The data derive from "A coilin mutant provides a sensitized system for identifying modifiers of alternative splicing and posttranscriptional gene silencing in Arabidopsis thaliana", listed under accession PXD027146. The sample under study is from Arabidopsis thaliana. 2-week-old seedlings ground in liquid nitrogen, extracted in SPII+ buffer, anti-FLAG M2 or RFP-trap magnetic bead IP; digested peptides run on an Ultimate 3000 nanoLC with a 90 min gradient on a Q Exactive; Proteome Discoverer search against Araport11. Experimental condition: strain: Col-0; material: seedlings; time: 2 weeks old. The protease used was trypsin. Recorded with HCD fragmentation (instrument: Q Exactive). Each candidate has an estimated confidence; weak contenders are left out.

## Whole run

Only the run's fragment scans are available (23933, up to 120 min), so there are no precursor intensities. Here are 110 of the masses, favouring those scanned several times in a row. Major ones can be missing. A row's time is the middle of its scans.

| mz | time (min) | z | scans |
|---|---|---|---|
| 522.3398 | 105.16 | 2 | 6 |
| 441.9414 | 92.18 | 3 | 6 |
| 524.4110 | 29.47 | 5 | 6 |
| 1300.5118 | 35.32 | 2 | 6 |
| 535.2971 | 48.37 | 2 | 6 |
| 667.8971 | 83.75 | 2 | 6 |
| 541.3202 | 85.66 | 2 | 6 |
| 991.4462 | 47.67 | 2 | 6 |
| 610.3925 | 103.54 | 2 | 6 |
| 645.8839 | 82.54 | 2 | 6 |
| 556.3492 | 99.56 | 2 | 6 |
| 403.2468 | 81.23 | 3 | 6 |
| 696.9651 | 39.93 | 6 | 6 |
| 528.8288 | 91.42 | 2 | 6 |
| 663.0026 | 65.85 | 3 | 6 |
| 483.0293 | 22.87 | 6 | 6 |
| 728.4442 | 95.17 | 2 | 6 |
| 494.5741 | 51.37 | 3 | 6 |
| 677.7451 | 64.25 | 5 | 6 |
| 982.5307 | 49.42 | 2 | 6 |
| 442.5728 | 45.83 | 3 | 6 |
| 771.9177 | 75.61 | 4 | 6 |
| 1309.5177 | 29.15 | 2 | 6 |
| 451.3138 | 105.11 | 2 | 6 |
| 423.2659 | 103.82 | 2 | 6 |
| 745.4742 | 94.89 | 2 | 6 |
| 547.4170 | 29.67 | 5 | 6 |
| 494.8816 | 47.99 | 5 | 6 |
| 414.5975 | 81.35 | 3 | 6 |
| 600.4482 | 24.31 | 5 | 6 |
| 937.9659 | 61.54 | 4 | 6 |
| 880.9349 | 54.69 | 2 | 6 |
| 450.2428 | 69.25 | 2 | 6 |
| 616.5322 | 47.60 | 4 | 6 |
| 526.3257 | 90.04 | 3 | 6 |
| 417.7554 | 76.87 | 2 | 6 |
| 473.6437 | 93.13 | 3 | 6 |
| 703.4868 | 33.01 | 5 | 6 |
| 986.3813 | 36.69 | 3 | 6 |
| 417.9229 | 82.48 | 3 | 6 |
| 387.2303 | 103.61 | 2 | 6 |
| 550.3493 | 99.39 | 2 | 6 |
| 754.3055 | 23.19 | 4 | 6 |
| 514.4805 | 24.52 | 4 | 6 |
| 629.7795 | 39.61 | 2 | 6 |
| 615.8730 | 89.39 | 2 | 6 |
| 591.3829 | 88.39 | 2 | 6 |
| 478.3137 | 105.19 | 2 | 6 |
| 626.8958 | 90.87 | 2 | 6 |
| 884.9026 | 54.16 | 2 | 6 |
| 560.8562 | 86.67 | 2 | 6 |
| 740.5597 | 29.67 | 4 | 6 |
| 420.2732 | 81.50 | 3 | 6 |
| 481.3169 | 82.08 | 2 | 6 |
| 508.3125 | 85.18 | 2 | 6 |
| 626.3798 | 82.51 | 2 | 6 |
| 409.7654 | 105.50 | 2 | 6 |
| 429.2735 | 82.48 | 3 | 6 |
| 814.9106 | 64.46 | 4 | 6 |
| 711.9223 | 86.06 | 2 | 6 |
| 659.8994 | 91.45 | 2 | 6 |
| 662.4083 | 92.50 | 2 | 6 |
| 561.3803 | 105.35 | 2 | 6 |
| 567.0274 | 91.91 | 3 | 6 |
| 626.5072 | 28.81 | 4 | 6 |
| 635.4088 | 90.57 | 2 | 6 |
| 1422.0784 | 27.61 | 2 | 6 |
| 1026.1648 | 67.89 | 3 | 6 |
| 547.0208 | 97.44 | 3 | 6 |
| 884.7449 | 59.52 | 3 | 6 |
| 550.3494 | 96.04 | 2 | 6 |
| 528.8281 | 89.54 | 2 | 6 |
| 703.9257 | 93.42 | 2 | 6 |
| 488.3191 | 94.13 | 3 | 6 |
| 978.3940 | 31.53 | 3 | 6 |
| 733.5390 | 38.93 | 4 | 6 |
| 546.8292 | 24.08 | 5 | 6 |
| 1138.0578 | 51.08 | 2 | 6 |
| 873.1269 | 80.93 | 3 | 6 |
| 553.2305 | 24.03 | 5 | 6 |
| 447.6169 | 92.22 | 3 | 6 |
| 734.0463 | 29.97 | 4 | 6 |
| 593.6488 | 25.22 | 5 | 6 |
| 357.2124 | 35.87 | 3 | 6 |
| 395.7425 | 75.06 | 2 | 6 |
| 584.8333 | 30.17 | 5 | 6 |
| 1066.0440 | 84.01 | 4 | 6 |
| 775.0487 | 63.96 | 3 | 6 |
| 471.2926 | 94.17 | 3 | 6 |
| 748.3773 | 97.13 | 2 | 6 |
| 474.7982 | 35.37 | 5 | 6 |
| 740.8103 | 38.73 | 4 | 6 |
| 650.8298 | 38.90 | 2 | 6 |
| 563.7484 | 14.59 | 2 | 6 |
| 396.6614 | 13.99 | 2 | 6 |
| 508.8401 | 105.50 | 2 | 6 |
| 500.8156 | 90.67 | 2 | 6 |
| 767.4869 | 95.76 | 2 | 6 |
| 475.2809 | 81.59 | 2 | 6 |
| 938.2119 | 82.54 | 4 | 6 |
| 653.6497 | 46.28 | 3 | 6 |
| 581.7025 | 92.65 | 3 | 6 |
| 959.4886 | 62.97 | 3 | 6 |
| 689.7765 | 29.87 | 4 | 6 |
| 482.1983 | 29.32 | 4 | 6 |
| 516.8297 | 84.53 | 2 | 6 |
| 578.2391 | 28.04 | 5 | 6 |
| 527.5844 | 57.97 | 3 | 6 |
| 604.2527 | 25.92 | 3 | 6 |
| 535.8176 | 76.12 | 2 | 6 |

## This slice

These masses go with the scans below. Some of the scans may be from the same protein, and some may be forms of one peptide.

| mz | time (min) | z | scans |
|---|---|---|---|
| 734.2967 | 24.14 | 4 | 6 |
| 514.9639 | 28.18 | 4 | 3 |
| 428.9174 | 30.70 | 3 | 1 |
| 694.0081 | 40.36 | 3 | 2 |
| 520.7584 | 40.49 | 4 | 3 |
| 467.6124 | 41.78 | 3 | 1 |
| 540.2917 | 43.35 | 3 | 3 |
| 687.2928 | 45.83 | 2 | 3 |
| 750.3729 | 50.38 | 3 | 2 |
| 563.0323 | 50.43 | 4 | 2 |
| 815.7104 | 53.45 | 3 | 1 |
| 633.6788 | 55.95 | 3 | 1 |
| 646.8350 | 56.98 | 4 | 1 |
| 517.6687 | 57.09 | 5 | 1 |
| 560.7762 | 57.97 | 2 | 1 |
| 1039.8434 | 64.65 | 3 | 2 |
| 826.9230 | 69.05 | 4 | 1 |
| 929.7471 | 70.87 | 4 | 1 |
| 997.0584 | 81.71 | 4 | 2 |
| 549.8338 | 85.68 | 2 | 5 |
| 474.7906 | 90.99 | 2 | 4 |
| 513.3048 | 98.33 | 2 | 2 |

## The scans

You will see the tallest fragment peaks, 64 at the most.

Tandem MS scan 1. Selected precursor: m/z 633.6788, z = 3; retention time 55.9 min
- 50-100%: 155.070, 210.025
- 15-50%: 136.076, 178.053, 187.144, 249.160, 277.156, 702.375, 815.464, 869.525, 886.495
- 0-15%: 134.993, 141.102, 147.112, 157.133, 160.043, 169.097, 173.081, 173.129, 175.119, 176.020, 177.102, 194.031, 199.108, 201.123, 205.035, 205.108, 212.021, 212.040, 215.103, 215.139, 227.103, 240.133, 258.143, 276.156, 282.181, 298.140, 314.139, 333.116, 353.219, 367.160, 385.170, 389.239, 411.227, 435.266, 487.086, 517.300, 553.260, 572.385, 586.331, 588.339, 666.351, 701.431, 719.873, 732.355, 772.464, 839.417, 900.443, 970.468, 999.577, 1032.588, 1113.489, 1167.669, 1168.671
Candidate: LYAPESAPALALNAQIEK, probability 99%
From: Photosystem I reaction center subunit III, chloroplastic (PSAF, Q9SHE8)
Peak assignments: 136.076 Y immonium, 147.112 y1, 240.133 internal APA, 249.160 a2, 258.143 y2-H2O, 276.156 y2, 277.156 b2, 282.181 internal PAL, 298.140 internal APE, 353.219 internal APAL, 385.170 internal APES, 389.239 y3, 517.300 y4, 553.260 internal PESAPA, 588.339 y5, 702.375 y6, 732.355 b7, 815.464 y7, 886.495 y8, 900.443 b9, 999.577 y9, 1167.669 y11, 1168.671 y11 13C

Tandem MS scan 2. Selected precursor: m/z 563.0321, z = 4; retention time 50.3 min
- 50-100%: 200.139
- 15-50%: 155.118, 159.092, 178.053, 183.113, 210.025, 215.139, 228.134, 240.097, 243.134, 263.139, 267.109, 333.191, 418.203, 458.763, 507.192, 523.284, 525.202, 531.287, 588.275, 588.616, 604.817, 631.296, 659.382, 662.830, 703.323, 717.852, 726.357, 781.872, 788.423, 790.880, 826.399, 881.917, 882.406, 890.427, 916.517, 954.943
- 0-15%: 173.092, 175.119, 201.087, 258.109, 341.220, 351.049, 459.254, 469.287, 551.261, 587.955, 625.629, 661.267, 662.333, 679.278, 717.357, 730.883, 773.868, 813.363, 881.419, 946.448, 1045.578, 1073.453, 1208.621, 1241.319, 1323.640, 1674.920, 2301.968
Candidate: NLIEQAEQDYEKEKLNER, probability 99%
From: Chaperonin 60 subunit beta 1, chloroplastic (CPN60B1, P21240) (or a close relative)
Peak assignments: 173.092 internal AE-CO, 175.119 y1, 200.139 a2, 201.087 internal AE, 215.139 internal IE-CO, 228.134 b2, 240.097 internal EQ-H2O, 243.134 internal IE, 258.109 internal EQ, 341.220 b3, 418.203 y3, 458.763 y7(2+), 523.284 y8(2+), 531.287 y4, 551.261 y13(3+), 604.817 y9(2+), 659.382 y5, 662.333 y10(2+), 717.357 y11-H2O(2+), 717.852 y11-NH3(2+), 726.357 y11(2+), 781.872 y12-H2O(2+), 788.423 y6, 790.880 y12(2+), 826.399 y13(2+), 881.419 y14-H2O(2+), 881.917 y14-NH3(2+), 890.427 y14(2+), 916.517 y7, 954.943 y15(2+), 1208.621 y9, 1323.640 y10

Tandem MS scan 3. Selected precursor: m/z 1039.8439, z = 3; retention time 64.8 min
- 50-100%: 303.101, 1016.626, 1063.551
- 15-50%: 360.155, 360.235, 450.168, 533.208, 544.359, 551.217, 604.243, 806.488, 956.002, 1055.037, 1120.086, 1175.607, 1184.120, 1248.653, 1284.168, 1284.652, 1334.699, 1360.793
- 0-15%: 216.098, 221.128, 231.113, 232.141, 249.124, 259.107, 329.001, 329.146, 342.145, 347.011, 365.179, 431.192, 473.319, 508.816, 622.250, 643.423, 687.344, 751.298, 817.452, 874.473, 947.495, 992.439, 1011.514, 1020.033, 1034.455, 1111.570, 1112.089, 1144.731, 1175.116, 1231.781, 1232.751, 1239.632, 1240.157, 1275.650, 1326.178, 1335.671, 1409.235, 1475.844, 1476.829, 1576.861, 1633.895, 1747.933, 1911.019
Candidate: (+42.01)-MEFTAEQLSQYNGTDESKPIYVAIKGR, probability 99%
From: Probable steroid-binding protein 3 (MP3, Q9SK39)
Peak assignments: 216.098 internal SQ, 221.128 internal FT-CO, 231.113 internal FT-H2O, 232.141 y2, 249.124 internal FT, 303.101 b2, 329.146 internal AEQ, 360.235 y3, 450.168 b3, 473.319 y4, 508.816 y9(2+), 533.208 b4-H2O, 544.359 y5, 551.217 b4, 604.243 b5-H2O, 622.250 b5, 643.423 y6, 751.298 b6, 806.488 y7, 817.452 y15(2+), 874.473 y16(2+), 947.495 y17-NH3(2+), 956.002 y17(2+), 992.439 b8, 1011.514 y18-NH3(2+), 1016.626 y9, 1020.033 y18(2+), 1055.037 y19-NH3(2+), 1063.551 y19(2+), 1111.570 y20-NH3(2+), 1120.086 y20(2+), 1144.731 y10, 1175.116 y21-H2O(2+), 1175.607 y21-NH3(2+), 1184.120 y21(2+), 1239.632 y22-H2O(2+), 1248.653 y22(2+), 1275.650 y23-NH3(2+), 1284.168 y23(2+), 1326.178 y24-NH3(2+), 1334.699 y24(2+), 1360.793 y12, 1475.844 y13, 1576.861 y14, 1633.895 y15, 1747.933 y16, 1911.019 y17

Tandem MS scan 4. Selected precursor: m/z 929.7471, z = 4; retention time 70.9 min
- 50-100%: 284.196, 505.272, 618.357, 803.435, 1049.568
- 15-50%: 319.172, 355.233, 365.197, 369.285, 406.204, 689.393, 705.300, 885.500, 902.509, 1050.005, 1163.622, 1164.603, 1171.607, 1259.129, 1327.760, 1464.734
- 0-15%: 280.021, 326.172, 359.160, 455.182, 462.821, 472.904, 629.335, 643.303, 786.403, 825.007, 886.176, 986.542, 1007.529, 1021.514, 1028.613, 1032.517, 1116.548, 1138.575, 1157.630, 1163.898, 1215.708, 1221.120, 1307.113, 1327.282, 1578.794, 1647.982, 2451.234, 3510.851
Candidate: LIGLAGETNIQGEEQKKLDVLSNDVFVNALVSSGR with an M+2 precursor, probability 55%; LIGLAGETN(+0.98)IQGEEQKKLDVLSNDVFVNALVSSGR with an M+1 precursor, probability 20%; LIGLAGETNIQ(+0.98)GEEQKKLDVLSNDVFVNALVSSGR with an M+1 precursor, probability 5%; another sequence or form, probability 20%
Deamidation and a 13C precursor both add about 1 Da.
From: Fructose-1,6-bisphosphatase, cytosolic (CYFBP, Q9MA79), if the peptide is right
Peak assignments for the first candidate: 284.196 b3, 319.172 y3, 355.233 internal IGLA, 406.204 y4, 505.272 y5, 618.357 y6, 689.393 y7, 786.403 y8-NH3, 803.435 y8, 902.509 y9, 1049.568 y10, 1464.734 y14

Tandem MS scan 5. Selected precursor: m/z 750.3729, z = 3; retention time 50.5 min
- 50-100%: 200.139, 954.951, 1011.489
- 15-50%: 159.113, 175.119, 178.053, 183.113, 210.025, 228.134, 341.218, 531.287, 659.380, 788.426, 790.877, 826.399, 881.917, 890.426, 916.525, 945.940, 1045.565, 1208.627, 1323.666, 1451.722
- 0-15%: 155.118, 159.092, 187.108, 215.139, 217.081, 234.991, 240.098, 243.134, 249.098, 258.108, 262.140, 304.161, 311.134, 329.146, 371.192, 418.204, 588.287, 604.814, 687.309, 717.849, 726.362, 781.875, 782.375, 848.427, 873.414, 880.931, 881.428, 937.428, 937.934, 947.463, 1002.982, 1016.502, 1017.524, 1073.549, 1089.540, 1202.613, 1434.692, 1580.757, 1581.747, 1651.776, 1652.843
Same neutral mass as scan 2, in a different charge state and at about the same time. Shared peaks include that scan's y9, y9(2+), y10, y11(2+), y12(2+), y13(2+), y14(2+) and y15(2+).
Candidate: NLIEQAEQDYEKEKLNER, probability 99%
From: Chaperonin 60 subunit beta 1, chloroplastic (CPN60B1, P21240) (or a close relative)
Peak assignments: 175.119 y1, 200.139 a2, 215.139 internal IE-CO, 228.134 b2, 240.098 internal EQ-H2O, 243.134 internal IE, 258.108 internal EQ, 304.161 y2, 311.134 internal EQA-H2O, 329.146 internal EQA, 341.218 b3, 371.192 internal IEQ, 418.204 y3, 531.287 y4, 604.814 y9(2+), 659.380 y5, 717.849 y11-NH3(2+), 726.362 y11(2+), 781.875 y12-H2O(2+), 782.375 y12-NH3(2+), 788.426 y6, 790.877 y12(2+), 826.399 y13(2+), 881.428 y14-H2O(2+), 881.917 y14-NH3(2+), 890.426 y14(2+), 916.525 y7, 945.940 y15-H2O(2+), 954.951 y15(2+), 1002.982 y16-NH3(2+), 1011.489 y16(2+), 1045.565 y8, 1208.627 y9, 1323.666 y10, 1434.692 y11-NH3, 1451.722 y11, 1580.757 y12, 1581.747 y12 13C, 1651.776 y13

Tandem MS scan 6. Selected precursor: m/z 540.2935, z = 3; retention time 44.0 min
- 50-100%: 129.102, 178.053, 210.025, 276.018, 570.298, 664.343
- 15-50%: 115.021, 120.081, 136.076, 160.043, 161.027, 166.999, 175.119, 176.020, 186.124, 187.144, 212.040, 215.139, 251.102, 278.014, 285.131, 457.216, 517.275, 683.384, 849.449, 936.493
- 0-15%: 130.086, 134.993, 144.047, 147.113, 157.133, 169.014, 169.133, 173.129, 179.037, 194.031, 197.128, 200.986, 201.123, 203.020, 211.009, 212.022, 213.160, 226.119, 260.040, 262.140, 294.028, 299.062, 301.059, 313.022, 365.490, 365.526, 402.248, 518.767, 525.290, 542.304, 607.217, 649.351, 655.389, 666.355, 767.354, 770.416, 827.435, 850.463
Candidate: EDIVLISTWLNTSK, probability 90%
From: Uncharacterized protein F3A14.3 (F3A14.3, Q9FWA9)
Peak assignments: 129.102 y1-H2O, 130.086 y1-NH3, 147.113 y1, 525.290 y9(2+), 683.384 b6, 770.416 b7, 849.449 y7, 936.493 y8

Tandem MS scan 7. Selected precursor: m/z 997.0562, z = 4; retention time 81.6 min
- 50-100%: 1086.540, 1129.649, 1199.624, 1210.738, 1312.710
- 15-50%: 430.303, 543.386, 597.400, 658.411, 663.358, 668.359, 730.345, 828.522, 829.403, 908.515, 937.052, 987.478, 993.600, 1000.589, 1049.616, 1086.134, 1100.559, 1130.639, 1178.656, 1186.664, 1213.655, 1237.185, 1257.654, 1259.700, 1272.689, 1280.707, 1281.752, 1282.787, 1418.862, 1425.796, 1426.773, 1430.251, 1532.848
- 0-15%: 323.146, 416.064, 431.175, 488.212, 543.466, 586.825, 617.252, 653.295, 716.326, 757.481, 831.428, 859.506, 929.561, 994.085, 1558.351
Candidate: IVWDSEVKEIILSTNSGQIGVLANHAPIATAVDIGILK, probability 99%
From: ATP synthase epsilon chain, chloroplastic (atpE, P09468)
Peak assignments: 323.146 internal ANH, 430.303 y4, 431.175 internal DSEV, 488.212 internal VWDS, 543.386 y5, 658.411 y6, 730.345 b6, 757.481 y7, 828.522 y8, 829.403 b7, 929.561 y9, 937.052 y19(2+), 993.600 y20(2+), 1000.589 y10, 1086.134 y22(2+), 1086.540 b9, 1129.649 y23(2+), 1186.664 y24(2+), 1199.624 b10, 1210.738 y12, 1237.185 y25(2+), 1280.707 y26(2+), 1312.710 b11, 1418.862 y14, 1425.796 b12

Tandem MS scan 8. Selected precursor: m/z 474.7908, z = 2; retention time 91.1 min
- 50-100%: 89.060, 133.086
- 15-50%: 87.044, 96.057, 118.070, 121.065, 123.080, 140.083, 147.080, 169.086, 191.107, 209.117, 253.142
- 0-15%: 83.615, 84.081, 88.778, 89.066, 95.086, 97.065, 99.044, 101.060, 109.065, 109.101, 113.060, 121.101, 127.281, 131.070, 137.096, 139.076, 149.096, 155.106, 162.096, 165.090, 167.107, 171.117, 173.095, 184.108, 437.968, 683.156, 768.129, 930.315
Candidate: no peptide assigned

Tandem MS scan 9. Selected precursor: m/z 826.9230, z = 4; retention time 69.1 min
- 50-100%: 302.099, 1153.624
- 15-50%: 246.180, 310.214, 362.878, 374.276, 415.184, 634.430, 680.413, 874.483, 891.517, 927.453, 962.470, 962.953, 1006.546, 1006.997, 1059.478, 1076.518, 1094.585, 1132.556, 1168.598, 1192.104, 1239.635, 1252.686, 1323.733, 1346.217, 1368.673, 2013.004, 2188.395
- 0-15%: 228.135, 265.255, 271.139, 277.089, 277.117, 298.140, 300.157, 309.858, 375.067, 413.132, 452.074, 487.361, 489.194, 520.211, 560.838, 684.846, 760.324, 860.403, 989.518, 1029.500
Candidate: AQADDLPLVGNKAPDFEAEAVFDQEFIKVK, probability 90%
From: 2-Cys peroxiredoxin BAS1, chloroplastic (BAS1, Q96291) (or a close relative)
Peak assignments: 246.180 y2, 271.139 b3, 300.157 internal EAV, 302.099 internal ADD, 310.214 internal PLV, 374.276 y3, 415.184 internal ADDL, 487.361 y4, 489.194 internal PDFE, 634.430 y5, 891.517 y7, 989.518 y8-NH3, 1006.546 y8, 1076.518 b21(2+), 1153.624 y9, 1252.686 y10, 1323.733 y11, 1346.217 y24(2+)

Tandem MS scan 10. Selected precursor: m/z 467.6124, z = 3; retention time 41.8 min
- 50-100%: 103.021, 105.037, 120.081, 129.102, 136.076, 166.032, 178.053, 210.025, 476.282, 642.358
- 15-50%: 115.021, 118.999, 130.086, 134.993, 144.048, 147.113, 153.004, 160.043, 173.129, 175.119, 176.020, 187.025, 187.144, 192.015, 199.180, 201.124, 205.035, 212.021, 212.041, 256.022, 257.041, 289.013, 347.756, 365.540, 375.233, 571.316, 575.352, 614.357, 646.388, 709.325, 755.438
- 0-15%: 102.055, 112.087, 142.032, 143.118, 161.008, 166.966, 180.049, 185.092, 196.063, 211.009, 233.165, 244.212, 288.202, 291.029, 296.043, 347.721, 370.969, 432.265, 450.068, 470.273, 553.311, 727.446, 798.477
Candidate: RLAETAIAVTLSR, probability 99%
From: Ripening-related protein-like (Q8L8T0)
Peak assignments: 102.055 E immonium, 112.087 R-NH3 immonium, 175.119 y1, 375.233 y3, 470.273 b4, 476.282 y4, 553.311 b5-H2O, 571.316 b5, 575.352 y5, 614.357 y12-NH3(2+), 642.358 b6, 646.388 y6, 727.446 a7, 755.438 b7

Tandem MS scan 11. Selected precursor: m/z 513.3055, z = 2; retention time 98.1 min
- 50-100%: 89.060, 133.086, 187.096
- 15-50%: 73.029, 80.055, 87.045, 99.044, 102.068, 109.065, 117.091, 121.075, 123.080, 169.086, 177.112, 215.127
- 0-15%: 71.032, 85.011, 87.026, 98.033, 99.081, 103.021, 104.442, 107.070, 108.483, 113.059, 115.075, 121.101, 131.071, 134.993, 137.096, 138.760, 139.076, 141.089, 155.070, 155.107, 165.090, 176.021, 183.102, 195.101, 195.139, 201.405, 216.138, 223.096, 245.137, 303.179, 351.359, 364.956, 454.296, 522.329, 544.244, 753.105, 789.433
Candidate: unassigned

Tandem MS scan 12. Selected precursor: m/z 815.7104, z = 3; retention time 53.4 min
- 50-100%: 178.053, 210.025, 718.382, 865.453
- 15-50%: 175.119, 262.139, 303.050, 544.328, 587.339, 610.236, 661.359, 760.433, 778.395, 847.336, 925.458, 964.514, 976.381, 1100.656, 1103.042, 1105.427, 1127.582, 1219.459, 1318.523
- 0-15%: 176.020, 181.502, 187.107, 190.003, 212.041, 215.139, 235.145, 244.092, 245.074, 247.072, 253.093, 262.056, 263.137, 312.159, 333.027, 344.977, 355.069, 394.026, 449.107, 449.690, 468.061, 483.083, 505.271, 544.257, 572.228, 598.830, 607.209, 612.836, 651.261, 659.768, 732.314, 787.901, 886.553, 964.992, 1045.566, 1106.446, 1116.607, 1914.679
Candidate: SFHSMAADEENVYVFGGVSATAR, probability 99%
From: Thiohydroximate-O-sulfate sulfur/sulfate-lyase (nitrile-forming) NSP1 (NSP1, Q9SDM9) (or a close relative)
Peak assignments: 175.119 y1, 187.107 internal VS, 235.145 internal VY-CO, 244.092 internal EN, 245.074 internal DE, 263.137 internal VY, 505.271 y5, 572.228 b5-H2O, 610.236 b11(2+), 651.261 b12-NH3(2+), 659.768 b12(2+), 661.359 y7, 718.382 y8, 732.314 b7, 847.336 b8, 865.453 y9, 964.514 y10, 976.381 b9, 1105.427 b10, 1127.582 y11, 1219.459 b11, 1318.523 b12

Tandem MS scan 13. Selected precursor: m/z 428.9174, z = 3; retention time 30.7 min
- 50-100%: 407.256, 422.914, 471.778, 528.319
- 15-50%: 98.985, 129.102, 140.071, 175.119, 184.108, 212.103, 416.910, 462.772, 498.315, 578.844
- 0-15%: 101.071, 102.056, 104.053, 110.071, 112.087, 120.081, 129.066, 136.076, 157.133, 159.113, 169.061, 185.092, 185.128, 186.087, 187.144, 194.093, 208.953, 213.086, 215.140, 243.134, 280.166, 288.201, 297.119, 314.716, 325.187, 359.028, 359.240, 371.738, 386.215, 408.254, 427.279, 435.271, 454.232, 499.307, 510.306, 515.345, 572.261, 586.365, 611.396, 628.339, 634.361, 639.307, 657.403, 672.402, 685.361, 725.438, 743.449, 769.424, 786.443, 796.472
Candidate: QTIEANLALRR, probability 99%
From: ATP synthase epsilon chain, chloroplastic (atpE, P09468)
Peak assignments: 101.071 a1, 102.056 E immonium, 112.087 R-NH3 immonium, 157.133 internal LA-CO, 175.119 y1, 185.128 internal LA, 186.087 internal AN, 187.144 internal TI-CO, 212.103 b2-H2O, 213.086 b2-NH3, 215.140 internal TI, 243.134 internal IE, 314.716 y5(2+), 325.187 b3-H2O, 371.738 y6(2+), 407.256 y7(2+), 422.914 prec-H2O(3+), 427.279 y3-NH3, 454.232 b4-H2O, 462.772 y8-H2O(2+), 471.778 y8(2+), 498.315 y4-NH3, 515.345 y4, 528.319 y9(2+), 578.844 y10(2+), 611.396 y5-NH3, 639.307 b6-H2O, 725.438 y6-NH3, 796.472 y7-NH3

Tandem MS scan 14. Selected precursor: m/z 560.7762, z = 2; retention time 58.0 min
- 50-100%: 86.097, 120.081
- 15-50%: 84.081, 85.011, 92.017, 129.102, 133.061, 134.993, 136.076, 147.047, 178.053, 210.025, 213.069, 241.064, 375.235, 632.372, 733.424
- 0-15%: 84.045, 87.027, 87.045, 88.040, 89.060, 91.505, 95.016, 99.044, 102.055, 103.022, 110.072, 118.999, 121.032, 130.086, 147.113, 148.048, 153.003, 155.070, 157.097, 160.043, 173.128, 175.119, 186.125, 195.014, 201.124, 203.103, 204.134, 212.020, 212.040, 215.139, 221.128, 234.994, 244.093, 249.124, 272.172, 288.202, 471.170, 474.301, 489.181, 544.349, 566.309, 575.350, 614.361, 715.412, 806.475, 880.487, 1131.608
Candidate: C(+39.99)PFTGTVSIR, probability 75%; another sequence or form, probability 25%
From: Small ribosomal subunit protein uS17z (RPS11A, P16181) (or a close relative), if the peptide is right
Peak assignments: 86.097 L/I immonium, 120.081 F immonium, 173.128 internal TV-CO, 175.119 y1, 201.124 internal TV, 213.069 a2, 221.128 internal FT-CO, 241.064 b2, 249.124 internal FT, 288.202 y2, 375.235 y3, 471.170 b4-H2O, 474.301 y4, 489.181 b4, 575.350 y5, 614.361 y6-H2O, 632.372 y6, 715.412 y7-H2O, 733.424 y7, 880.487 y8

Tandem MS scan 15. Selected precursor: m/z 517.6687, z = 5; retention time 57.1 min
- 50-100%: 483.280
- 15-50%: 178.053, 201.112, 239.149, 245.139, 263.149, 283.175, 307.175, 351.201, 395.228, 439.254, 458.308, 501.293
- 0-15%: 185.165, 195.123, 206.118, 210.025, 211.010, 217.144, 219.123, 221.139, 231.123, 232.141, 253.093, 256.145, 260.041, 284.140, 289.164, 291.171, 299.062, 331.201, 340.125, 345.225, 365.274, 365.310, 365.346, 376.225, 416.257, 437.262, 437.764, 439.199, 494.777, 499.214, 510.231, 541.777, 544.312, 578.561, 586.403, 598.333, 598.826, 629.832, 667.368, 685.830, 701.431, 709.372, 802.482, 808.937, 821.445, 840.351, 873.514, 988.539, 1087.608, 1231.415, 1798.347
Candidate: ASDHVNTDKPWFVVDATDKILGR, probability 99%
From: Large ribosomal subunit protein uL13c (RPL13, Q9SYL9)
Peak assignments: 232.141 y2, 345.225 y3, 437.262 y8(2+), 437.764 y8(2+) 13C, 458.308 y4, 494.777 y9(2+), 510.231 b5, 544.312 y10(2+), 586.403 y5, 667.368 y12(2+), 701.431 y6, 802.482 y7, 808.937 y14(2+), 840.351 b8, 873.514 y8, 988.539 y9, 1087.608 y10

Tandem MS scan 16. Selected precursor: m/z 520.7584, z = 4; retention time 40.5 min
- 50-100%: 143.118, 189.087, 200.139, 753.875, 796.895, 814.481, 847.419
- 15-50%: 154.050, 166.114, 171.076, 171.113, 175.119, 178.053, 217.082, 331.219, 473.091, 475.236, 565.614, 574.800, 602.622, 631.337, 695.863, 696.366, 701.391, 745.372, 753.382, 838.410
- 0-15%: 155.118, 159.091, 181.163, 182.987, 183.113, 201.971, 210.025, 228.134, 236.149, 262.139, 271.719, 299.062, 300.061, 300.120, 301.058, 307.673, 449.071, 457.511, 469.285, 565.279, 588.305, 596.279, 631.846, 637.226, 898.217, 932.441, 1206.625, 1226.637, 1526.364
Candidate: AVSETSDELAKWYGPDRR, probability 99%
From: Chlorophyll a-b binding protein CP26, chloroplastic (LHCB5, Q9XF89)
Peak assignments: 143.118 a2, 159.091 W immonium, 166.114 y2(2+), 171.076 internal TS-H2O, 171.113 b2, 175.119 y1, 189.087 internal TS, 200.139 internal AK, 217.082 internal SE, 331.219 y2, 475.236 y7(2+), 565.279 y14(3+), 565.614 y14(3+) 13C, 574.800 y9(2+), 631.337 y10(2+), 695.863 y11(2+), 696.366 y11(2+) 13C, 745.372 y6-H2O, 753.382 y12(2+), 796.895 y13(2+), 838.410 y14-H2O(2+), 847.419 y14(2+), 932.441 y7-NH3

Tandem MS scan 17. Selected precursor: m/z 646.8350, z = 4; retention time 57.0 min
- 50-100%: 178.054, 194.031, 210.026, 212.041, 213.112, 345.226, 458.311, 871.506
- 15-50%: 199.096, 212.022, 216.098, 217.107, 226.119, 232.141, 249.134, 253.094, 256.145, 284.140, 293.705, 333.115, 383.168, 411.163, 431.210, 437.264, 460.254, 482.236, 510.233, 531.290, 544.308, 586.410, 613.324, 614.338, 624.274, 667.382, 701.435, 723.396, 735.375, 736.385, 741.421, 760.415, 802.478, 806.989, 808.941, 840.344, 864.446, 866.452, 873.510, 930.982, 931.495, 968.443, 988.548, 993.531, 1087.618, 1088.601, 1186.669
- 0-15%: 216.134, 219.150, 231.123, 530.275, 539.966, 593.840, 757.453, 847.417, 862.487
The same neutral mass as scan 15, at another charge and at about the same time. The peaks in common include scan 15's y7, y8, y8(2+), y9, y10, y10(2+), y12(2+) and y14(2+).
Candidate: ASDHVNTDKPWFVVDATDKILGR, probability 99%
From: Large ribosomal subunit protein uL13c (RPL13, Q9SYL9)
Peak assignments: 232.141 y2, 293.705 y5(2+), 345.226 y3, 383.168 a4, 411.163 b4, 431.210 internal PWF, 437.264 y8(2+), 458.311 y4, 482.236 a5, 510.233 b5, 530.275 internal PWFV, 544.308 y10(2+), 586.410 y5, 593.840 y11(2+), 624.274 b6, 667.382 y12(2+), 701.435 y6, 760.415 y13(2+), 802.478 y7, 808.941 y14(2+), 840.344 b8, 847.417 b15-H2O(2+), 873.510 y8, 968.443 b9, 988.548 y9, 1087.618 y10, 1186.669 y11

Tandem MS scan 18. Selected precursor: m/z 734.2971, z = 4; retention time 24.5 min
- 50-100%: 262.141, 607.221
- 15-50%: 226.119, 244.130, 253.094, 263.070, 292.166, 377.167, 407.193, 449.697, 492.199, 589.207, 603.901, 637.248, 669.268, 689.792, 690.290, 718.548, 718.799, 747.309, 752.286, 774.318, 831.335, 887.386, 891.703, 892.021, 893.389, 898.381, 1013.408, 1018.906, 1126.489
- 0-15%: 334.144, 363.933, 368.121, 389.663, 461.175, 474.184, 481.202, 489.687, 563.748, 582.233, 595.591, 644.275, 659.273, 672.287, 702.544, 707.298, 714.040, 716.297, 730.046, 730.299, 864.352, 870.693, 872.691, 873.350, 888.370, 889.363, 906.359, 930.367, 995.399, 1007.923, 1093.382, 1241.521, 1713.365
Candidate: unidentified

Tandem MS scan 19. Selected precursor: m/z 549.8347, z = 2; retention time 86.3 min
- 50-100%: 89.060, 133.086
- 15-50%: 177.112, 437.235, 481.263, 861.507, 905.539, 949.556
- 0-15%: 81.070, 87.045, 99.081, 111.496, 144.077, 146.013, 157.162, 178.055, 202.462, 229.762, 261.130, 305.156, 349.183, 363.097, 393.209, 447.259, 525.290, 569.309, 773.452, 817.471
Candidate: unassigned

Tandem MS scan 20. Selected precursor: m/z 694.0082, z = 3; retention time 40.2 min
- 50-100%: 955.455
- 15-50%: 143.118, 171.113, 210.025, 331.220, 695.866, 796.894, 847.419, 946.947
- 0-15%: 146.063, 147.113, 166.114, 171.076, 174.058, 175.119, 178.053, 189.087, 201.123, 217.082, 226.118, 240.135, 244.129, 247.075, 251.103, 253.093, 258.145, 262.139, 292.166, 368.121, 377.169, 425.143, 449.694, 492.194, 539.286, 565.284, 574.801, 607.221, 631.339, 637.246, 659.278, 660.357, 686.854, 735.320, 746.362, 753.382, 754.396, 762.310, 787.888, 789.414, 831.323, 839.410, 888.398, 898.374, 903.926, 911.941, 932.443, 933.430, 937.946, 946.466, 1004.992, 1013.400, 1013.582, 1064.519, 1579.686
Same neutral mass as scan 16, at another charge and at about the same time. The peaks in common include that scan's y2, y2(2+), y9(2+), y10(2+), y11(2+), y12(2+), y13(2+) and y14(2+).
Candidate: AVSETSDELAKWYGPDRR, probability 99%
From: Chlorophyll a-b binding protein CP26, chloroplastic (LHCB5, Q9XF89)
Peak assignments: 143.118 a2, 166.114 y2(2+), 171.076 internal TS-H2O, 171.113 b2, 175.119 y1, 189.087 internal TS, 217.082 internal SE, 240.135 b3-H2O, 258.145 b3, 331.220 y2, 539.286 y8(2+), 574.801 y9(2+), 631.339 y10(2+), 686.854 y11-H2O(2+), 695.866 y11(2+), 746.362 y6-NH3, 753.382 y12(2+), 787.888 y13-H2O(2+), 796.894 y13(2+), 847.419 y14(2+), 911.941 y15(2+), 932.443 y7-NH3, 946.947 y16-NH3(2+), 955.455 y16(2+), 1004.992 y17(2+)

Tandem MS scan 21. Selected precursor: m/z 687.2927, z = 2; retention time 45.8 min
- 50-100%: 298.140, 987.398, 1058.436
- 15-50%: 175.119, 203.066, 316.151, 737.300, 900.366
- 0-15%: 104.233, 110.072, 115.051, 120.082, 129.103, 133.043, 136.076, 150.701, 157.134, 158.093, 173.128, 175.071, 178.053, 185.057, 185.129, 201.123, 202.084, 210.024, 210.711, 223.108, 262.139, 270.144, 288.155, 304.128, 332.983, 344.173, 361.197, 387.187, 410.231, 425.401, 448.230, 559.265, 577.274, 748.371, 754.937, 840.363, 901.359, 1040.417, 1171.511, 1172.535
Candidate: unassigned

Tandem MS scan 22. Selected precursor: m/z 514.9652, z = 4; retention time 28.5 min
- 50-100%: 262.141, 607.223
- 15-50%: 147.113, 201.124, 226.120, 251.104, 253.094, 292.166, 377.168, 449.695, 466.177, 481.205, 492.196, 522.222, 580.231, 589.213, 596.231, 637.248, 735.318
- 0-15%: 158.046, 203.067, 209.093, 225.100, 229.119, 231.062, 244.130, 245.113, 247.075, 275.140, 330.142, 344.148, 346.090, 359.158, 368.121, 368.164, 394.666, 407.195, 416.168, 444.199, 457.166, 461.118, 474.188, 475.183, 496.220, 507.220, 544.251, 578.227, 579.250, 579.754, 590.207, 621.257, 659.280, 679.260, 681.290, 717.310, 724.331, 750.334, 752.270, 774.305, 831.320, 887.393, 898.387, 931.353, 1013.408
Candidate: no confident match

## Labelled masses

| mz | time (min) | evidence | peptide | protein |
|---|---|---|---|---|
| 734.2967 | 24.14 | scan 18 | unlabelled | - |
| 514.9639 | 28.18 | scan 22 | unlabelled | - |
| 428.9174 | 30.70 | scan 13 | QTIEANLALRR | atpE |
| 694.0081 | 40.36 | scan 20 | AVSETSDELAKWYGPDRR | LHCB5 |
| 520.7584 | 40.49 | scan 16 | AVSETSDELAKWYGPDRR | LHCB5 |
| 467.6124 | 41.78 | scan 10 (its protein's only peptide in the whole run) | RLAETAIAVTLSR | Ripening-related protein-like (Q8L8T0) (rests on one peptide) |
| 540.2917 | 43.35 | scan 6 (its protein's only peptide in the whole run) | EDIVLISTWLNTSK | F3A14.3 (rests on one peptide) |
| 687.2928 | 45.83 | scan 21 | unlabelled | - |
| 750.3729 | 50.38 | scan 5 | NLIEQAEQDYEKEKLNER | CPN60B1 (or a close relative) |
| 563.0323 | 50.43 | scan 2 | NLIEQAEQDYEKEKLNER | CPN60B1 (or a close relative) |
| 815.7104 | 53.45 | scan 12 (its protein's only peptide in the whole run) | SFHSMAADEENVYVFGGVSATAR | NSP1 (or a close relative) (rests on one peptide) |
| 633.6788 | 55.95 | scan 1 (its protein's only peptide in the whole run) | LYAPESAPALALNAQIEK | PSAF (rests on one peptide) |
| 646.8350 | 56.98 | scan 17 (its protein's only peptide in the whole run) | ASDHVNTDKPWFVVDATDKILGR | RPL13 (rests on one peptide) |
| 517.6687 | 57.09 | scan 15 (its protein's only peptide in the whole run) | ASDHVNTDKPWFVVDATDKILGR | RPL13 (rests on one peptide) |
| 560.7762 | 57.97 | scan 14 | C(+39.99)PFTGTVSIR (uncertain) | RPS11A (or a close relative), if the peptide is right |
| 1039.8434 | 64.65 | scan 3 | (+42.01)-MEFTAEQLSQYNGTDESKPIYVAIKGR | MP3 |
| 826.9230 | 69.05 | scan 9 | AQADDLPLVGNKAPDFEAEAVFDQEFIKVK | BAS1 (or a close relative) |
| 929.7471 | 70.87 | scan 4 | LIGLAGETNIQGEEQKKLDVLSNDVFVNALVSSGR with an M+2 precursor (uncertain) | CYFBP, if the peptide is right |
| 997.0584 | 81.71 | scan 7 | IVWDSEVKEIILSTNSGQIGVLANHAPIATAVDIGILK | atpE |
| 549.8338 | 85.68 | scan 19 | probably a PEG-type polymer or detergent, in a series with steps of C2H4O | - |
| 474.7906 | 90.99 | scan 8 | unlabelled | - |
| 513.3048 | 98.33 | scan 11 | unlabelled | - |

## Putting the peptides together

- Scans 7 and 13: 2 peptides of ATP synthase epsilon chain, chloroplastic (atpE, P09468). These scans cover residues 13-50 and 111-121 of its 132 residues.